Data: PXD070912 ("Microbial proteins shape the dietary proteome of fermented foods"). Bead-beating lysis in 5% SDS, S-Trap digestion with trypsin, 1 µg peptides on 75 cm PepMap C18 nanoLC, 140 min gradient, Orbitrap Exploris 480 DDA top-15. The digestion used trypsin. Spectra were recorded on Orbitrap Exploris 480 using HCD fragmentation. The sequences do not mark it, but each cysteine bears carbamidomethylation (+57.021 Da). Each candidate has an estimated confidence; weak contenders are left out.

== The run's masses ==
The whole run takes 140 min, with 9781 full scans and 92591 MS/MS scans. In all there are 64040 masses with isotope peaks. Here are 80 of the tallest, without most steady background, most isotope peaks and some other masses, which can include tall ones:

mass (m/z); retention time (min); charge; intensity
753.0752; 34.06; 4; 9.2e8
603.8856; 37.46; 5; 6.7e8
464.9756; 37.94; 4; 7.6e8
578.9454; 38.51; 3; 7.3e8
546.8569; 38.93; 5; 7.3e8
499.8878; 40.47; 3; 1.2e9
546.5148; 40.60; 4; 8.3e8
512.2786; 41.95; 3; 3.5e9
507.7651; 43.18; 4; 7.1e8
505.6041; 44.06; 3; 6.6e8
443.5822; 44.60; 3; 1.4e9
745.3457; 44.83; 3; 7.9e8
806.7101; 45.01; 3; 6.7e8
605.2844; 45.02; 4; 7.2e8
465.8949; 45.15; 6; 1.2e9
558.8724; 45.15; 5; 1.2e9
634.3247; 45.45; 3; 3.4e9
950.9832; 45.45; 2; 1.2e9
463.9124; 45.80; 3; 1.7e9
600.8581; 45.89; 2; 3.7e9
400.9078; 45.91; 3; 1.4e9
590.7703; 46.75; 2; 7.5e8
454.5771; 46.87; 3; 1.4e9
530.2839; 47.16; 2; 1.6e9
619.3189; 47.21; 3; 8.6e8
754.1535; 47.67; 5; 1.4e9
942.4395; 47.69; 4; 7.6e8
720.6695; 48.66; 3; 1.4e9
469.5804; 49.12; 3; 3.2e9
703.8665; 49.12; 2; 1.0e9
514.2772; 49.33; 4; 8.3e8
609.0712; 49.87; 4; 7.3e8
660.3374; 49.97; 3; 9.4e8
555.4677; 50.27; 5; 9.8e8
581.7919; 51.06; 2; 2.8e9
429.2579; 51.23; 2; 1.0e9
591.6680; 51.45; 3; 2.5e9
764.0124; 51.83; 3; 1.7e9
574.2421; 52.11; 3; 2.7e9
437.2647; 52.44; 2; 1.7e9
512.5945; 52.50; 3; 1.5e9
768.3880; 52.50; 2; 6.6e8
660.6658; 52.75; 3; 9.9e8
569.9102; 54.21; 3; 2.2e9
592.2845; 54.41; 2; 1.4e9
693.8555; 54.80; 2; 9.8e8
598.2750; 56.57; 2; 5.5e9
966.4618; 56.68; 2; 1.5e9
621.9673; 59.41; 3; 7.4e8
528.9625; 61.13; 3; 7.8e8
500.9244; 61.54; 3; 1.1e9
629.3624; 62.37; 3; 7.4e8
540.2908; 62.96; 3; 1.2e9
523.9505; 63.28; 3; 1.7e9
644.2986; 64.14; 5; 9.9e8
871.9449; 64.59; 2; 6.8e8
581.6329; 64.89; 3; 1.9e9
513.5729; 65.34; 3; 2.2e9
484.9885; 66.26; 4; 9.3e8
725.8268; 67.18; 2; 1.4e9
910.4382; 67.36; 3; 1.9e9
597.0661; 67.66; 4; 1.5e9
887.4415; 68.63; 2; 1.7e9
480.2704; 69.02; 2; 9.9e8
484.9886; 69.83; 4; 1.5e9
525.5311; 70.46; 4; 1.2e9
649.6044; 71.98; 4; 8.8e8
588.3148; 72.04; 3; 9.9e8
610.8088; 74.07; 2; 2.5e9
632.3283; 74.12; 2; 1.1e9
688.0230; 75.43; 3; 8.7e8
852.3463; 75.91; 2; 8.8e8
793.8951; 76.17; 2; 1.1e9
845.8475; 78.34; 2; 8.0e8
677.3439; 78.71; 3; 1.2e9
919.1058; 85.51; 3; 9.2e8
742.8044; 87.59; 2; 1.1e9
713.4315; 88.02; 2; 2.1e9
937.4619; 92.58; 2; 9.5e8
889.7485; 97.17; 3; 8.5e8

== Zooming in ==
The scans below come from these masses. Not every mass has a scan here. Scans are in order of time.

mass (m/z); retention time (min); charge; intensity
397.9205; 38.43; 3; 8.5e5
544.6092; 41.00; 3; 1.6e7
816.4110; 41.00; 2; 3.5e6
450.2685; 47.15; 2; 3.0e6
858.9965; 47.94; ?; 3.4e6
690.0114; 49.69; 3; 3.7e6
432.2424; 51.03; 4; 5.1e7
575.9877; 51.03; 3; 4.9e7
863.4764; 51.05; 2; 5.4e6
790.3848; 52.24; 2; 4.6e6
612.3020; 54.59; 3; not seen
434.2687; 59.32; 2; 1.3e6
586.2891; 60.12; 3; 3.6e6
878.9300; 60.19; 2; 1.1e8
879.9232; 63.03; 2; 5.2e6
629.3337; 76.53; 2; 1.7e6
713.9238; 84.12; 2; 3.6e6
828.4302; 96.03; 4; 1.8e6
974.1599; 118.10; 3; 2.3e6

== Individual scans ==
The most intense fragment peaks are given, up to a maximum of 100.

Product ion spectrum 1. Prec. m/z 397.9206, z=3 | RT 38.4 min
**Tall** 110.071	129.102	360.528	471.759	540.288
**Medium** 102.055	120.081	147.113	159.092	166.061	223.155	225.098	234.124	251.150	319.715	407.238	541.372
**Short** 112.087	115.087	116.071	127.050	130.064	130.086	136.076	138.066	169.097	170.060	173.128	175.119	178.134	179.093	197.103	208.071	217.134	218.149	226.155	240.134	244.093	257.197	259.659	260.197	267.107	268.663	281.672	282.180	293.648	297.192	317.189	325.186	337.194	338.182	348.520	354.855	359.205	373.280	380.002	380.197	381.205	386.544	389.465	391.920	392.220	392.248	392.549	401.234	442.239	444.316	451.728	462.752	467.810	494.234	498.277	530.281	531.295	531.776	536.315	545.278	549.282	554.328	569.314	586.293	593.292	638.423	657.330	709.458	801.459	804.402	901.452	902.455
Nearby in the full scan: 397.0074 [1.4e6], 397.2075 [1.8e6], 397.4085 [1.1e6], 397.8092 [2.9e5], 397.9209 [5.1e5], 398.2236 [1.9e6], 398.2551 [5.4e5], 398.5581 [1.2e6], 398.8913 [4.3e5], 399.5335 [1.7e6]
Top candidate: EKPKAPPAILK
Confidence in the match: strong
Lower-ranked matches: none close
What each peak is: 147.11 is y1 | 260.20 is y2 | 373.28 is y3 | 444.32 is y4 | 541.37 is y5 | 638.42 is y6 | 319.72 is y6++ | 709.46 is y7 | 467.81 is y9++ | 554.33 is b5 | 129.10 is y1-H2O | 130.09 is y1-NH3 | 240.13 is b2-H2O | 169.10 is b3-H2O++ | 536.32 is b5-H2O | 268.66 is b5-H2O++ | 317.19 is b6-H2O++ | 801.46 is b8-H2O | 401.23 is b8-H2O++ | 102.06 is a1 | 391.92 is precursor-H2O+++ | 392.25 is precursor-NH3+++
Likely co-fragmented peptide: SHLGNEWKKPFAGSSHAK (5+, m/z 397.01): 218.15 is y2 | 225.10 is b2 | 338.18 is b3 | 442.24 is y4 | 586.29 is y6 | 657.33 is y7 | 804.40 is y8 | 901.45 is y9

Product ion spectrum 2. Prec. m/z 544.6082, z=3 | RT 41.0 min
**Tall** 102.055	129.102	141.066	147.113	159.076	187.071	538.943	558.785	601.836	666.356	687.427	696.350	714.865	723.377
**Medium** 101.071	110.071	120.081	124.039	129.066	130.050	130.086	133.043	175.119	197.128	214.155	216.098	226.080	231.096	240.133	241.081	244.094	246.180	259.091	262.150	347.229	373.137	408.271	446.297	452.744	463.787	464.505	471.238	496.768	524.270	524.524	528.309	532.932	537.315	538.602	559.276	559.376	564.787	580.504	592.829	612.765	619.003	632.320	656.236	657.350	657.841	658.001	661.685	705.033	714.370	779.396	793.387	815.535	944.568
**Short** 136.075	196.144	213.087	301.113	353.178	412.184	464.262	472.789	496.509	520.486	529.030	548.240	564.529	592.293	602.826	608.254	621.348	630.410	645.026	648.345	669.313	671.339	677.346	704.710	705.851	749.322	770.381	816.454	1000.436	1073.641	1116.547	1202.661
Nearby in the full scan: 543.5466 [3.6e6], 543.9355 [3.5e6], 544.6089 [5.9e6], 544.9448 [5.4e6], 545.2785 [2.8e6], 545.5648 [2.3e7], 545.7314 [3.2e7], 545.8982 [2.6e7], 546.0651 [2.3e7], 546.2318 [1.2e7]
Top candidate: GENEEEEKGAIVTVK
Confidence in the match: very strong
Lower-ranked matches: none close
What each peak is: 147.11 is y1 | 246.18 is y2 | 347.23 is y3 | 446.30 is y4 | 559.38 is y5 | 630.41 is y6 | 815.54 is y8 | 408.27 is y8++ | 944.57 is y9 | 472.79 is y9++ | 537.32 is y10++ | 1202.66 is y11 | 601.84 is y11++ | 666.36 is y12++ | 723.38 is y13++ | 187.07 is b2 | 301.11 is b3 | 129.10 is y1-H2O | 130.09 is y1-NH3 | 463.79 is y9-H2O++ | 528.31 is y10-H2O++ | 592.83 is y11-H2O++ | 657.35 is y12-H2O++ | 657.84 is y12-NH3++ | 714.37 is y13-H2O++ | 714.87 is y13-NH3++ | 779.40 is y14-NH3++ | 159.08 is a2 | 538.60 is precursor-H2O+++ | 101.07 is internal GA-CO | 129.07 is internal GA | 216.10 is internal EN-CO | 226.08 is internal EN-H2O | 231.10 is internal EE-CO | 241.08 is internal EE-H2O | 244.09 is internal EN | 259.09 is internal EE | 373.14 is internal ENE | 102.06 is E immonium

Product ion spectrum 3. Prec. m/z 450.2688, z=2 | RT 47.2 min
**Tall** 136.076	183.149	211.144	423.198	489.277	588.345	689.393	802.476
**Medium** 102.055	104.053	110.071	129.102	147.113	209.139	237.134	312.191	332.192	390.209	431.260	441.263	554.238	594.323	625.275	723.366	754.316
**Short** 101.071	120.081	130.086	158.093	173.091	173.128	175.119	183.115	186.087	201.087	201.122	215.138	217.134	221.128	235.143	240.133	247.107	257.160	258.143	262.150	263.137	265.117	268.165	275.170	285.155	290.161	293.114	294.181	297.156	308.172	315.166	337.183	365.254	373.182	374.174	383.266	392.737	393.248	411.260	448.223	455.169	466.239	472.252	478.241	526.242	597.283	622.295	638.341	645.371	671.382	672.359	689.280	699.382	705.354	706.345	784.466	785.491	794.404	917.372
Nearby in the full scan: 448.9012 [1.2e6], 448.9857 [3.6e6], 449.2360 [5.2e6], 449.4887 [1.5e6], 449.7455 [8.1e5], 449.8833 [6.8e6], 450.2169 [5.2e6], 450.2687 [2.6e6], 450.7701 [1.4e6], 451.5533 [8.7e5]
Top candidate: PLTVVQSR
Confidence in the match: very strong
Lower-ranked matches: none close
What each peak is: 175.12 is y1 | 262.15 is y2 | 390.21 is y3 | 489.28 is y4 | 588.35 is y5 | 689.39 is y6 | 802.48 is y7 | 211.14 is b2 | 312.19 is b3 | 411.26 is b4 | 158.09 is y1-NH3 | 373.18 is y3-NH3 | 472.25 is y4-NH3 | 671.38 is y6-H2O | 784.47 is y7-H2O | 392.74 is y7-H2O++ | 294.18 is b3-H2O | 393.25 is b4-H2O | 183.15 is a2 | 383.27 is a4 | 441.26 is precursor-H2O++ | 173.13 is internal TV-CO | 201.12 is internal TV | 215.14 is internal LT | 297.16 is internal VQS-H2O | 315.17 is internal VQS | 101.07 is Q immonium

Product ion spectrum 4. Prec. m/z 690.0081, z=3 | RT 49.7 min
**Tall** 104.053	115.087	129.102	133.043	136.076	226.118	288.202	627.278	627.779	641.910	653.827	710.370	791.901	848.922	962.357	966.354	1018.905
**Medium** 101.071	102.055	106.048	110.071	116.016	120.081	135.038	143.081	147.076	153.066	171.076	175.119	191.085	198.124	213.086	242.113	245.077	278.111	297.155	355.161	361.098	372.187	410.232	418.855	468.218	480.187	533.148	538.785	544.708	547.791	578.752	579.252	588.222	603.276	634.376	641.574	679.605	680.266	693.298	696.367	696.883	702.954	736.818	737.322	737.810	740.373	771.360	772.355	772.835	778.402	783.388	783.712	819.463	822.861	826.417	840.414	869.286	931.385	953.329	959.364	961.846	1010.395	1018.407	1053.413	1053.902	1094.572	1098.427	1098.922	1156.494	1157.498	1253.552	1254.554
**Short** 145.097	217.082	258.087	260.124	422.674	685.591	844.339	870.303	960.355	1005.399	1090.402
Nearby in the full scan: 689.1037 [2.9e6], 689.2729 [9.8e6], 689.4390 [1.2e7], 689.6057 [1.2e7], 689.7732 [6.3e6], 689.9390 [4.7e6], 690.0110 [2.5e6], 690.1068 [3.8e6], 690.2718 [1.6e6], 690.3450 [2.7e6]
Top candidate: LRHNIGQTSSPDIYNPQAG
Confidence in the match: strong
Lower-ranked matches: none close
What each peak is: 147.08 is y2 | 372.19 is y4 | 634.38 is b5 | 819.46 is b7 | 410.23 is b7++ | 1094.57 is b10 | 547.79 is b10++ | 653.83 is b12++ | 710.37 is b13++ | 791.90 is b14++ | 848.92 is b15++ | 355.16 is y4-NH3 | 538.79 is b10-H2O++ | 783.39 is b14-NH3++ | 840.41 is b15-NH3++ | 101.07 is Q immonium | 110.07 is H immonium | 136.08 is Y immonium

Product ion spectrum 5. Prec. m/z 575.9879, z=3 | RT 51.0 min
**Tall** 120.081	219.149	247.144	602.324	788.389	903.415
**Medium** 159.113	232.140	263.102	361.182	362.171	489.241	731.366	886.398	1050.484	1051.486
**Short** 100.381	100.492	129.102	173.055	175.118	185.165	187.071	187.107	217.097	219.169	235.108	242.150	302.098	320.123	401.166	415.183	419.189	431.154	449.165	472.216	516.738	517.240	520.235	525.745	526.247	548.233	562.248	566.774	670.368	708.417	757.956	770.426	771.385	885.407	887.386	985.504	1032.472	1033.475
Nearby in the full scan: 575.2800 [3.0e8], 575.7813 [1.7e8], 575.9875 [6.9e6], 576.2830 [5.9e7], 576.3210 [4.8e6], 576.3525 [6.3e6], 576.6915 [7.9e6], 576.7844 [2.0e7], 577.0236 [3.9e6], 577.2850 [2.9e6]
Top candidate: SVSLQLISATKADAHGK
Confidence in the match: weak
Lower-ranked matches: none close
What each peak is: 985.50 is y10 | 670.37 is y13++ | 770.43 is y15++ | 187.11 is b2 | 129.10 is y1-H2O | 159.11 is a2
Likely co-fragmented peptide: VFDGELQEGR (2+, m/z 575.28): 175.12 is y1 | 232.14 is y2 | 247.14 is b2 | 361.18 is y3 | 362.17 is b3 | 489.24 is y4 | 548.23 is b5 | 602.32 is y5 | 731.37 is y6 | 788.39 is y7 | 903.42 is y8 | 1050.48 is y9

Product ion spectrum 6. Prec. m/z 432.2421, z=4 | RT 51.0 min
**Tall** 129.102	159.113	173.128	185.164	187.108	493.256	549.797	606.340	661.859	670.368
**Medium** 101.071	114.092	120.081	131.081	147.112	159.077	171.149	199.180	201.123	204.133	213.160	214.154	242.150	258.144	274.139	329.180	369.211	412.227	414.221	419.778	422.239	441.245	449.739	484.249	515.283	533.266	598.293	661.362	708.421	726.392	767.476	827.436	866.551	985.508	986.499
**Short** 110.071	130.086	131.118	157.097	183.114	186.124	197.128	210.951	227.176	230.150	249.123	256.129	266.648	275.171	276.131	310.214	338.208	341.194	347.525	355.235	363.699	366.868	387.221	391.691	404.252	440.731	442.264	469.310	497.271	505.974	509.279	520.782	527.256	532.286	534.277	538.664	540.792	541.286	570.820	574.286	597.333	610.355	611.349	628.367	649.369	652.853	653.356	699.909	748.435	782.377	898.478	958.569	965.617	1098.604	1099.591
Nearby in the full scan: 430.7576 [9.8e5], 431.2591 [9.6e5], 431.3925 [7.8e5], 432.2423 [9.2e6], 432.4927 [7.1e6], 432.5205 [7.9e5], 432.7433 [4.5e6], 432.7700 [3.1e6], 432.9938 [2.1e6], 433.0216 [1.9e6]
Top candidate: SVSLQLISATKADAHGK
Confidence in the match: very strong
Lower-ranked matches: none close
What each peak is: 147.11 is y1 | 204.13 is y2 | 341.19 is y3 | 412.23 is y4 | 527.26 is y5 | 598.29 is y6 | 726.39 is y7 | 363.70 is y7++ | 827.44 is y8 | 414.22 is y8++ | 898.48 is y9 | 449.74 is y9++ | 985.51 is y10 | 493.26 is y10++ | 549.80 is y11++ | 366.87 is y11+++ | 606.34 is y12++ | 670.37 is y13++ | 187.11 is b2 | 274.14 is b3 | 387.22 is b4 | 515.28 is b5 | 628.37 is b6 | 129.10 is y1-H2O | 130.09 is y1-NH3 | 186.12 is y2-H2O | 440.73 is y9-H2O++ | 484.25 is y10-H2O++ | 540.79 is y11-H2O++ | 541.29 is y11-NH3++ | 597.33 is y12-H2O++ | 661.36 is y13-H2O++ | 661.86 is y13-NH3++ | 256.13 is b3-H2O | 369.21 is b4-H2O | 497.27 is b5-H2O | 610.36 is b6-H2O | 159.11 is a2 | 131.08 is internal SA-CO | 159.08 is internal SA | 173.13 is internal SL-CO | 183.11 is internal SL-H2O | 199.18 is internal LI-CO | 201.12 is internal SL | 214.15 is internal LQ-CO | 227.18 is internal LI | 230.15 is internal TK | 242.15 is internal LQ | 329.18 is internal SLQ | 355.24 is internal LQL | 442.26 is internal SLQL | 101.07 is Q immonium | 110.07 is H immonium
Likely co-fragmented peptide: LVVSKNKPLVVQFQK (4+, m/z 432.52): 213.16 is b2 | 275.17 is y2 | 422.24 is y3 | 649.37 is y5 | 748.44 is y6 | 866.55 is b8 | 958.57 is y8

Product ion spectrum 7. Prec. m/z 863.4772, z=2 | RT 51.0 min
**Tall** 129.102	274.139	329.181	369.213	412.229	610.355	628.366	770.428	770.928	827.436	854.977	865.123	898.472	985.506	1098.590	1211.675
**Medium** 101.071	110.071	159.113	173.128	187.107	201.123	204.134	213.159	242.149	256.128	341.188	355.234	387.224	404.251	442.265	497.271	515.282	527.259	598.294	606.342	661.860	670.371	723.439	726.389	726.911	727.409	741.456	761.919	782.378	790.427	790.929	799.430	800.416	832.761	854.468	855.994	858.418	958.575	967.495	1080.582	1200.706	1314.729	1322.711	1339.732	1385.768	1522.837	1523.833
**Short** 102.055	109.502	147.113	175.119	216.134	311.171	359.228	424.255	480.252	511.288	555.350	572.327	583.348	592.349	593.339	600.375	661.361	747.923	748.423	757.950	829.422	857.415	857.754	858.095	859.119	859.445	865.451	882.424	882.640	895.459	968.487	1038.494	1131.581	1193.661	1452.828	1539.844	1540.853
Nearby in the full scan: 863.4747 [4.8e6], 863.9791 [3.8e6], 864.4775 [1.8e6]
The same neutral mass as scan 6, at another charge and at about the same time. Recurring here: that scan's y5, y6, y7, y8, y9, y10, y12++ and y13++.
Top candidate: SVSLQLISATKADAHGK
Confidence in the match: very strong
Lower-ranked matches: none close
What each peak is: 147.11 is y1 | 204.13 is y2 | 412.23 is y4 | 527.26 is y5 | 598.29 is y6 | 726.39 is y7 | 827.44 is y8 | 898.47 is y9 | 985.51 is y10 | 1098.59 is y11 | 1211.68 is y12 | 606.34 is y12++ | 1339.73 is y13 | 670.37 is y13++ | 1452.83 is y14 | 726.91 is y14++ | 1539.84 is y15 | 770.43 is y15++ | 187.11 is b2 | 274.14 is b3 | 387.22 is b4 | 515.28 is b5 | 628.37 is b6 | 741.46 is b7 | 1314.73 is b13 | 1385.77 is b14 | 761.92 is b15++ | 790.43 is b16++ | 129.10 is y1-H2O | 967.50 is y10-H2O | 968.49 is y10-NH3 | 1080.58 is y11-H2O | 1193.66 is y12-H2O | 1322.71 is y13-NH3 | 661.36 is y13-H2O++ | 661.86 is y13-NH3++ | 256.13 is b3-H2O | 369.21 is b4-H2O | 497.27 is b5-H2O | 610.36 is b6-H2O | 723.44 is b7-H2O | 159.11 is a2 | 359.23 is a4 | 600.38 is a6 | 854.47 is precursor-H2O++ | 173.13 is internal SL-CO | 201.12 is internal SL | 242.15 is internal LQ | 311.17 is internal SLQ-H2O | 329.18 is internal SLQ | 355.23 is internal LQL | 442.27 is internal SLQL | 101.07 is Q immonium | 110.07 is H immonium | 727.41 is y14++ 13C | 770.93 is y15++ 13C | 790.93 is b16++ 13C | 854.98 is precursor-H2O++ 13C | 1540.85 is y15 13C

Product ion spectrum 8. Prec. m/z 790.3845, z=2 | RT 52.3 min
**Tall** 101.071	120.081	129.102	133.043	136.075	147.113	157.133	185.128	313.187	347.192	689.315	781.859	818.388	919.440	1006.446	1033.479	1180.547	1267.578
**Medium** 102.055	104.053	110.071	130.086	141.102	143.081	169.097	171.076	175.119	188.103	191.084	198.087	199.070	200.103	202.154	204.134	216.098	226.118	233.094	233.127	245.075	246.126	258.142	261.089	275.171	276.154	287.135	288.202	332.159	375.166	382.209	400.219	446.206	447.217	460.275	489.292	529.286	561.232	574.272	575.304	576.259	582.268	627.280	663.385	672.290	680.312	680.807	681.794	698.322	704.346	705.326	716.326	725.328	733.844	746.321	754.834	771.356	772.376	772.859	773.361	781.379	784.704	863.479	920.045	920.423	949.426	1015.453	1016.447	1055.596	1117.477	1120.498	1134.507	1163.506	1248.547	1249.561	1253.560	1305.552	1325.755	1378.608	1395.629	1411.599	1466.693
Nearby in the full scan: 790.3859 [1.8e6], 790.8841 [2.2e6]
Top candidate: LAQSFNTNEDIAEK
Confidence in the match: very strong
Lower-ranked matches: none close
What each peak is: 147.11 is y1 | 276.15 is y2 | 347.19 is y3 | 460.28 is y4 | 575.30 is y5 | 704.35 is y6 | 818.39 is y7 | 919.44 is y8 | 1033.48 is y9 | 1180.55 is y10 | 1267.58 is y11 | 1395.63 is y12 | 698.32 is y12++ | 733.84 is y13++ | 185.13 is b2 | 313.19 is b3 | 400.22 is b4 | 1120.50 is b10 | 129.10 is y1-H2O | 130.09 is y1-NH3 | 258.14 is y2-H2O | 1016.45 is y9-NH3 | 582.27 is y10-NH3++ | 1249.56 is y11-H2O | 1378.61 is y12-NH3 | 689.32 is y12-H2O++ | 725.33 is y13-NH3++ | 382.21 is b4-H2O | 157.13 is a2 | 781.38 is precursor-H2O++ | 188.10 is internal QS-CO | 198.09 is internal QS-H2O | 200.10 is internal AQ | 216.10 is internal QS | 245.08 is internal ED | 287.14 is internal AQS | 101.07 is Q immonium | 102.06 is E immonium | 120.08 is F immonium

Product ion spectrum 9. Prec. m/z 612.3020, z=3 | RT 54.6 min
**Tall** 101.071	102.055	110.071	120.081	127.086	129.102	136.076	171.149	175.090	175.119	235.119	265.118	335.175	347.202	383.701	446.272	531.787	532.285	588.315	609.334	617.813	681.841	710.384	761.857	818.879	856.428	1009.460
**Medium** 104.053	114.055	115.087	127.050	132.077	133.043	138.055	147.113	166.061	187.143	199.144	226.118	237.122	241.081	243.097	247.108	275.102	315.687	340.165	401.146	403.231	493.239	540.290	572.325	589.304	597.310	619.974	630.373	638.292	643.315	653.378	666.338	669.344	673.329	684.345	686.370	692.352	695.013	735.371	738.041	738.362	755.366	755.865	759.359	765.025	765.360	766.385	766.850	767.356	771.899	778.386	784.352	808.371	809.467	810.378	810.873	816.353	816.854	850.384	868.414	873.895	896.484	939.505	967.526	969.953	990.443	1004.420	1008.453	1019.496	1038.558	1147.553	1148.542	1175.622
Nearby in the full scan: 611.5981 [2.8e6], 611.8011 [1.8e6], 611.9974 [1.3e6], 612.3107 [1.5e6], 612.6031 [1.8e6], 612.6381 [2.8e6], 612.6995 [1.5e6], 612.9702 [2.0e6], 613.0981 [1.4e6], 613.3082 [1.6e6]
Top candidate: EYGNPVHAASVTYVATR
Confidence in the match: strong
Lower-ranked matches: none close
What each peak is: 175.12 is y1 | 347.20 is y3 | 446.27 is y4 | 609.33 is y5 | 710.38 is y6 | 809.47 is y7 | 896.48 is y8 | 967.53 is y9 | 1038.56 is y10 | 1175.62 is y11 | 588.32 is y11++ | 686.37 is y13++ | 771.90 is y15++ | 275.10 is b2-H2O | 850.38 is b8-H2O | 1008.45 is b10-H2O | 102.06 is a1 | 265.12 is a2 | 110.07 is H immonium | 136.08 is Y immonium

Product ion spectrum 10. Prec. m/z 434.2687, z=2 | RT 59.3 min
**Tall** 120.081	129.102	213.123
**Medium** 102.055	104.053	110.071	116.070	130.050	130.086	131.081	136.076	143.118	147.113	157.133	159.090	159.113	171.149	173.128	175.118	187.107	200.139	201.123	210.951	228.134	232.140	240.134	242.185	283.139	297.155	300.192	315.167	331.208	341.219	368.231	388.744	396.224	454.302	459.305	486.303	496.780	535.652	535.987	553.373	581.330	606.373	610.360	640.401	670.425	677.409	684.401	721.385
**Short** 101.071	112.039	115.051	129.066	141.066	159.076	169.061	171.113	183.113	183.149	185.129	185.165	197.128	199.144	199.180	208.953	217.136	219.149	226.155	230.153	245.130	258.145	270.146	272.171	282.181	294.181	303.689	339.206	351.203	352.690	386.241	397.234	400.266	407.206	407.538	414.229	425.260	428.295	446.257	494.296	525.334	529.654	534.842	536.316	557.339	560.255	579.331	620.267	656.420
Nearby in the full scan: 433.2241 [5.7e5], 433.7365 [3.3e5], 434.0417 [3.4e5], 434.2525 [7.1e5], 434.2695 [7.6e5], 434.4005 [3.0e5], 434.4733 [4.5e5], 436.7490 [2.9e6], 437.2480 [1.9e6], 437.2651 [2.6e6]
Top candidate: GGLSVIKPP
Confidence in the match: very strong
Lower-ranked matches: none close
What each peak is: 116.07 is y1 | 213.12 is y2 | 341.22 is y3 | 454.30 is y4 | 553.37 is y5 | 640.40 is y6 | 115.05 is b2 | 228.13 is b3 | 315.17 is b4 | 414.23 is b5 | 297.16 is b4-H2O | 396.22 is b5-H2O | 200.14 is a3 | 386.24 is a5 | 425.26 is precursor-H2O++ | 240.13 is internal GLS-H2O | 258.15 is internal GLS | 282.18 is internal LSV-H2O | 300.19 is internal LSV

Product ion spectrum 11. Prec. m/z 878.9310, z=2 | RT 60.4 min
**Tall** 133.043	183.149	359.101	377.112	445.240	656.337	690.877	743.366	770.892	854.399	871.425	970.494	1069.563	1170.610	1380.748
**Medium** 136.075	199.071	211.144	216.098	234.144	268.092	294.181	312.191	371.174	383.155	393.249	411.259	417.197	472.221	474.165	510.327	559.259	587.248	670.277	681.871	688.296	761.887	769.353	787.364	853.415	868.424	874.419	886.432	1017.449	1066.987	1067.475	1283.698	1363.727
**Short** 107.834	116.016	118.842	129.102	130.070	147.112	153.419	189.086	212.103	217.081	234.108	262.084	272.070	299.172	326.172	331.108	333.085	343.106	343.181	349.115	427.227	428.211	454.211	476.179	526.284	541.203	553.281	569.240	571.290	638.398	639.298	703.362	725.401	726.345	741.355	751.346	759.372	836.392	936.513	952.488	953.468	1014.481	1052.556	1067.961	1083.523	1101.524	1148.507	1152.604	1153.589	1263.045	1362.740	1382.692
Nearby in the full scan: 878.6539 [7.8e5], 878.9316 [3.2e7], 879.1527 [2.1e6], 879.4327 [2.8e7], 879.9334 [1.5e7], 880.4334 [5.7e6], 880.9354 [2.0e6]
Top candidate: DTCPITVVQSPNPNSK
Confidence in the match: very strong
Lower-ranked matches: none close
What each peak is: 147.11 is y1 | 234.14 is y2 | 445.24 is y4 | 656.34 is y6 | 743.37 is y7 | 871.43 is y8 | 970.49 is y9 | 1069.56 is y10 | 1170.61 is y11 | 1283.70 is y12 | 1380.75 is y13 | 690.88 is y13++ | 770.89 is y14++ | 217.08 is b2 | 377.11 is b3 | 474.17 is b4 | 587.25 is b5 | 688.30 is b6 | 787.36 is b7 | 886.43 is b8 | 1101.52 is b10 | 129.10 is y1-H2O | 427.23 is y4-H2O | 428.21 is y4-NH3 | 726.35 is y7-NH3 | 853.42 is y8-H2O | 854.40 is y8-NH3 | 952.49 is y9-H2O | 953.47 is y9-NH3 | 526.28 is y10-H2O++ | 1152.60 is y11-H2O | 1153.59 is y11-NH3 | 1362.74 is y13-H2O | 1363.73 is y13-NH3 | 681.87 is y13-H2O++ | 761.89 is y14-H2O++ | 199.07 is b2-H2O | 359.10 is b3-H2O | 569.24 is b5-H2O | 769.35 is b7-H2O | 868.42 is b8-H2O | 189.09 is a2 | 349.12 is a3 | 759.37 is a7 | 183.15 is internal PI-CO | 211.14 is internal PI | 212.10 is internal PN | 216.10 is internal QS | 262.08 is internal TC | 294.18 is internal PIT-H2O | 312.19 is internal PIT | 371.17 is internal CPI | 411.26 is internal PITV | 472.22 is internal TCPI | 510.33 is internal PITVV | 133.04 is C(cam) immonium

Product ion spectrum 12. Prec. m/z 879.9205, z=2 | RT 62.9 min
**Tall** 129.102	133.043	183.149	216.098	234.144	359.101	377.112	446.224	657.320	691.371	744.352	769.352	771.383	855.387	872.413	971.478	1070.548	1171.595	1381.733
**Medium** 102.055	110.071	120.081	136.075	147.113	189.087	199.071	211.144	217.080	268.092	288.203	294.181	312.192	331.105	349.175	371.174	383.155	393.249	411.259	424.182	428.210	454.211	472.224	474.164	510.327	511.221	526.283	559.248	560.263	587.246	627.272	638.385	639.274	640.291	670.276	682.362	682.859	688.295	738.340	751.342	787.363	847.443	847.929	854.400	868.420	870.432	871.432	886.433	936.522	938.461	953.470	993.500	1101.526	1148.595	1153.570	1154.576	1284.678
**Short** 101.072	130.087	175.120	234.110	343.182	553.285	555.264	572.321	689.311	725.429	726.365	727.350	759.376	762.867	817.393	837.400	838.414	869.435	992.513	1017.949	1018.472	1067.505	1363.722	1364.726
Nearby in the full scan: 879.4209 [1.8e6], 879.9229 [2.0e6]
Top candidate: DTCPITVVQSPNPN[Deamidated]SK as its M+1 isotope
Confidence in the match: strong
Lower-ranked matches: none close
What each peak is: 147.11 is y1 | 234.14 is y2 | 349.18 is y3 | 446.22 is y4 | 560.26 is y5 | 657.32 is y6 | 744.35 is y7 | 872.41 is y8 | 971.48 is y9 | 1070.55 is y10 | 1171.60 is y11 | 1284.68 is y12 | 1381.73 is y13 | 691.37 is y13++ | 771.38 is y14++ | 217.08 is b2 | 377.11 is b3 | 474.16 is b4 | 587.25 is b5 | 688.30 is b6 | 787.36 is b7 | 886.43 is b8 | 1101.53 is b10 | 129.10 is y1-H2O | 130.09 is y1-NH3 | 428.21 is y4-H2O | 640.29 is y6-NH3 | 854.40 is y8-H2O | 855.39 is y8-NH3 | 953.47 is y9-H2O | 1153.57 is y11-H2O | 1154.58 is y11-NH3 | 1363.72 is y13-H2O | 682.36 is y13-H2O++ | 682.86 is y13-NH3++ | 762.87 is y14-NH3++ | 199.07 is b2-H2O | 359.10 is b3-H2O | 769.35 is b7-H2O | 868.42 is b8-H2O | 189.09 is a2 | 183.15 is internal PI-CO | 211.14 is internal PI | 216.10 is internal QS | 294.18 is internal PIT-H2O | 312.19 is internal PIT | 371.17 is internal CPI | 411.26 is internal PITV | 424.18 is internal PNPN[Deamidated] | 472.22 is internal TCPI | 510.33 is internal PITVV | 638.39 is internal PITVVQ | 101.07 is Q immonium | 133.04 is C(cam) immonium | 1364.73 is y13-H2O 13C

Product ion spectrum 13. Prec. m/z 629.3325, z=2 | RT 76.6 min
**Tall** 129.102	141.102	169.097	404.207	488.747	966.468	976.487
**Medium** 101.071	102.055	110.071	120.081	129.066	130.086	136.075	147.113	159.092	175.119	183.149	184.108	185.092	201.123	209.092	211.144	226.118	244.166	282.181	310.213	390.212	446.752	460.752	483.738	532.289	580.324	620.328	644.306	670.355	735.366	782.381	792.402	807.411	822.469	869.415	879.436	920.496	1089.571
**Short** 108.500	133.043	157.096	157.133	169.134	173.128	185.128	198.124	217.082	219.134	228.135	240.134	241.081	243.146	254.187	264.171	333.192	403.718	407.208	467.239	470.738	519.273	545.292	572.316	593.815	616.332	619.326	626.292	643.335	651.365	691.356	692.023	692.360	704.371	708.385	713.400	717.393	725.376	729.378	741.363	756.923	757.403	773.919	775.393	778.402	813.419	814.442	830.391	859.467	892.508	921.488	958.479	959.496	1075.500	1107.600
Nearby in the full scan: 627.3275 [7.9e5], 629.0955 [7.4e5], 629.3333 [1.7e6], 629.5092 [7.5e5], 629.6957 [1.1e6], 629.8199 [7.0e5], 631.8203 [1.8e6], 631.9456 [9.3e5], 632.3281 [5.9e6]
Top candidate: APLPSTATWWK
Confidence in the match: very strong
Lower-ranked matches: none close
What each peak is: 147.11 is y1 | 333.19 is y2 | 519.27 is y3 | 691.36 is y5 | 792.40 is y6 | 879.44 is y7 | 976.49 is y8 | 488.75 is y8++ | 1089.57 is y9 | 545.29 is y9++ | 593.82 is y10++ | 169.10 is b2 | 282.18 is b3 | 129.10 is y1-H2O | 130.09 is y1-NH3 | 958.48 is y8-H2O | 264.17 is b3-H2O | 141.10 is a2 | 254.19 is a3 | 644.31 is internal PSTATW | 159.09 is W immonium

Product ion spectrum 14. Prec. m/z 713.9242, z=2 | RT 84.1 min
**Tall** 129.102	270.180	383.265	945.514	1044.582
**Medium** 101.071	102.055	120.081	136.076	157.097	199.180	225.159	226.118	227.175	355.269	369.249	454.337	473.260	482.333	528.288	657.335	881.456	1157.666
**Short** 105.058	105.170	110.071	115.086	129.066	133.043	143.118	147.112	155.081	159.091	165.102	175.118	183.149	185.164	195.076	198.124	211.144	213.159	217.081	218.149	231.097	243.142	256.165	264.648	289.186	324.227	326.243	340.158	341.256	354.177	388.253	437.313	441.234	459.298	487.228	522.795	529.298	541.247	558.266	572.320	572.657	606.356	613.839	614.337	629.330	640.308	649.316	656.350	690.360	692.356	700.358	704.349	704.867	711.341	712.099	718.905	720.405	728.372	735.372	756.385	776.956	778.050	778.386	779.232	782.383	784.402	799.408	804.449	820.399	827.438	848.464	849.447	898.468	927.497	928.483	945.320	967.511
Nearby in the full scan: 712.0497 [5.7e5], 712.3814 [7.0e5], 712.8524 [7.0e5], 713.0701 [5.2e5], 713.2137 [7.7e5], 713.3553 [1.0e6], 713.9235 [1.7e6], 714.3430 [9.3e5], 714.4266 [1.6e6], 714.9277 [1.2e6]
Top candidate: GVLIVPQNFAVAAK
Confidence in the match: very strong
Lower-ranked matches: none close
What each peak is: 147.11 is y1 | 218.15 is y2 | 289.19 is y3 | 388.25 is y4 | 606.36 is y6 | 720.41 is y7 | 848.46 is y8 | 945.51 is y9 | 473.26 is y9++ | 1044.58 is y10 | 522.80 is y10++ | 1157.67 is y11 | 157.10 is b2 | 270.18 is b3 | 383.27 is b4 | 482.33 is b5 | 928.48 is y9-NH3 | 129.10 is a2 | 355.27 is a4 | 454.34 is a5 | 185.16 is internal VL-CO | 198.12 is internal PQ-CO | 199.18 is internal LI-CO | 213.16 is internal VL | 226.12 is internal PQ | 227.18 is internal LI | 326.24 is internal VLI | 340.16 is internal PQN | 487.23 is internal PQNF | 558.27 is internal PQNFA | 657.34 is internal PQNFAV | 101.07 is Q immonium | 120.08 is F immonium

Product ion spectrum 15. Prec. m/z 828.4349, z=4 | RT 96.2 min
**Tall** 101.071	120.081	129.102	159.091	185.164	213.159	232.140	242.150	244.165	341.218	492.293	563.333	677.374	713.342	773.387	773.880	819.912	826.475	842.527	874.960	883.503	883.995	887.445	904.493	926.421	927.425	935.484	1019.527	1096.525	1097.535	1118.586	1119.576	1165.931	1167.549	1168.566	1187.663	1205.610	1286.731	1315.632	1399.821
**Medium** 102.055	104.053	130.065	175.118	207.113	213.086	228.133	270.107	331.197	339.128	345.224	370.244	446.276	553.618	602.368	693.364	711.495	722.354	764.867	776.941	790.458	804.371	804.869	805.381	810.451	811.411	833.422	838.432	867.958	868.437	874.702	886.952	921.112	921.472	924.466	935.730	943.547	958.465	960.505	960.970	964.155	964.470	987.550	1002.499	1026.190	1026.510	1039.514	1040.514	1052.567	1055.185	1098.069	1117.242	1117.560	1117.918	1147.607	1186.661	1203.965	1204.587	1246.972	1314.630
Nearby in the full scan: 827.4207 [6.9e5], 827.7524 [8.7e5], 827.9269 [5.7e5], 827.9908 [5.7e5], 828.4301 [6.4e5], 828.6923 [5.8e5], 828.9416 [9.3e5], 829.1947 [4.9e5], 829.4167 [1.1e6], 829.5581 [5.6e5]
Top candidate: IKGTVVLMPKNELEVNPDGSAVDNLNAFLGR
Confidence in the match: strong
Lower-ranked matches: none close
What each peak is: 175.12 is y1 | 232.14 is y2 | 345.22 is y3 | 492.29 is y4 | 563.33 is y5 | 677.37 is y6 | 790.46 is y7 | 904.49 is y8 | 1019.53 is y9 | 1118.59 is y10 | 773.39 is y15++ | 842.53 is b8 | 776.94 is b14++ | 826.48 is b15++ | 883.50 is b16++ | 1002.50 is y9-NH3 | 764.87 is y15-NH3++ | 1052.57 is b20-H2O++ | 270.11 is internal PDG | 102.06 is E immonium | 104.05 is M immonium | 120.08 is F immonium

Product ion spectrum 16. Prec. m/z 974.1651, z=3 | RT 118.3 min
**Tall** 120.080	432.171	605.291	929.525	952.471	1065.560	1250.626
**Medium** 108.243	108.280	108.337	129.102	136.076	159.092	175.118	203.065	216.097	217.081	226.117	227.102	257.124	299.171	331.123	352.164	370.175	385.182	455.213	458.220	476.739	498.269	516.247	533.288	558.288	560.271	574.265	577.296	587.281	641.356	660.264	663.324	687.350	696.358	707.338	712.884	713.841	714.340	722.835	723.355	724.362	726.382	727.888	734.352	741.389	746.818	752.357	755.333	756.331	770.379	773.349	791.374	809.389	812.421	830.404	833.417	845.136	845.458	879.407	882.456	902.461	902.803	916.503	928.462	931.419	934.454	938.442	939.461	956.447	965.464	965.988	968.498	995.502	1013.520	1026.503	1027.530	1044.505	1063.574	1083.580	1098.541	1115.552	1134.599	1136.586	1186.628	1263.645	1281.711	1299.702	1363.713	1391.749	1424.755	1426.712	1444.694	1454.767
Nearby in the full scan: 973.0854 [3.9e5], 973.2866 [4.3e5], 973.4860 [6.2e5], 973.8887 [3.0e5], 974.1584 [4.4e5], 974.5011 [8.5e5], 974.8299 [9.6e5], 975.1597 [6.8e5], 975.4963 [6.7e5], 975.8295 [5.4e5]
Top candidate: TNDTPMIGTLAGANSLLNALPEEVIQHT
Confidence in the match: very strong
Lower-ranked matches: none close
What each peak is: 257.12 is y2 | 385.18 is y3 | 498.27 is y4 | 299.17 is y5++ | 726.38 is y6 | 952.47 is y8 | 476.74 is y8++ | 1065.56 is y9 | 533.29 is y9++ | 1136.59 is y10 | 1250.63 is y11 | 1363.71 is y12 | 902.46 is y26+++ | 216.10 is b2 | 331.12 is b3 | 432.17 is b4 | 660.26 is b6 | 773.35 is b7 | 931.42 is b9 | 1044.51 is b10 | 1115.55 is b11 | 1444.69 is b15 | 934.45 is y8-H2O | 755.33 is b7-H2O | 756.33 is b7-NH3 | 1026.50 is b10-H2O | 968.50 is precursor-NH3+++ | 455.21 is internal PEEV | 696.36 is internal PEEVIQ | 902.80 is y26+++ 13C

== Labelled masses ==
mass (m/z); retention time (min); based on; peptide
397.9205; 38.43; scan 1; EKPKAPPAILK
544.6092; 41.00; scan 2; GENEEEEKGAIVTVK
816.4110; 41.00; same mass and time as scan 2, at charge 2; GENEEEEKGAIVTVK
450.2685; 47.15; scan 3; PLTVVQSR
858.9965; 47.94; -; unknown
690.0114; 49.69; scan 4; LRHNIGQTSSPDIYNPQAG
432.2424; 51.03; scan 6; SVSLQLISATKADAHGK
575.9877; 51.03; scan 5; SVSLQLISATKADAHGK (uncertain)
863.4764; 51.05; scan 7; SVSLQLISATKADAHGK
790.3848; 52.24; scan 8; LAQSFNTNEDIAEK
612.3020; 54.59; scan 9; EYGNPVHAASVTYVATR
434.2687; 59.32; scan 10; GGLSVIKPP
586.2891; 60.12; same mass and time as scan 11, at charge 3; DTCPITVVQSPNPNSK
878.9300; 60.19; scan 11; DTCPITVVQSPNPNSK
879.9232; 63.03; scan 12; DTCPITVVQSPNPN[Deamidated]SK as its M+1 isotope
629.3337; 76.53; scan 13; APLPSTATWWK
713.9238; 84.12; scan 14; GVLIVPQNFAVAAK
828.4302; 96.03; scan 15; IKGTVVLMPKNELEVNPDGSAVDNLNAFLGR
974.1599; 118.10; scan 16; TNDTPMIGTLAGANSLLNALPEEVIQHT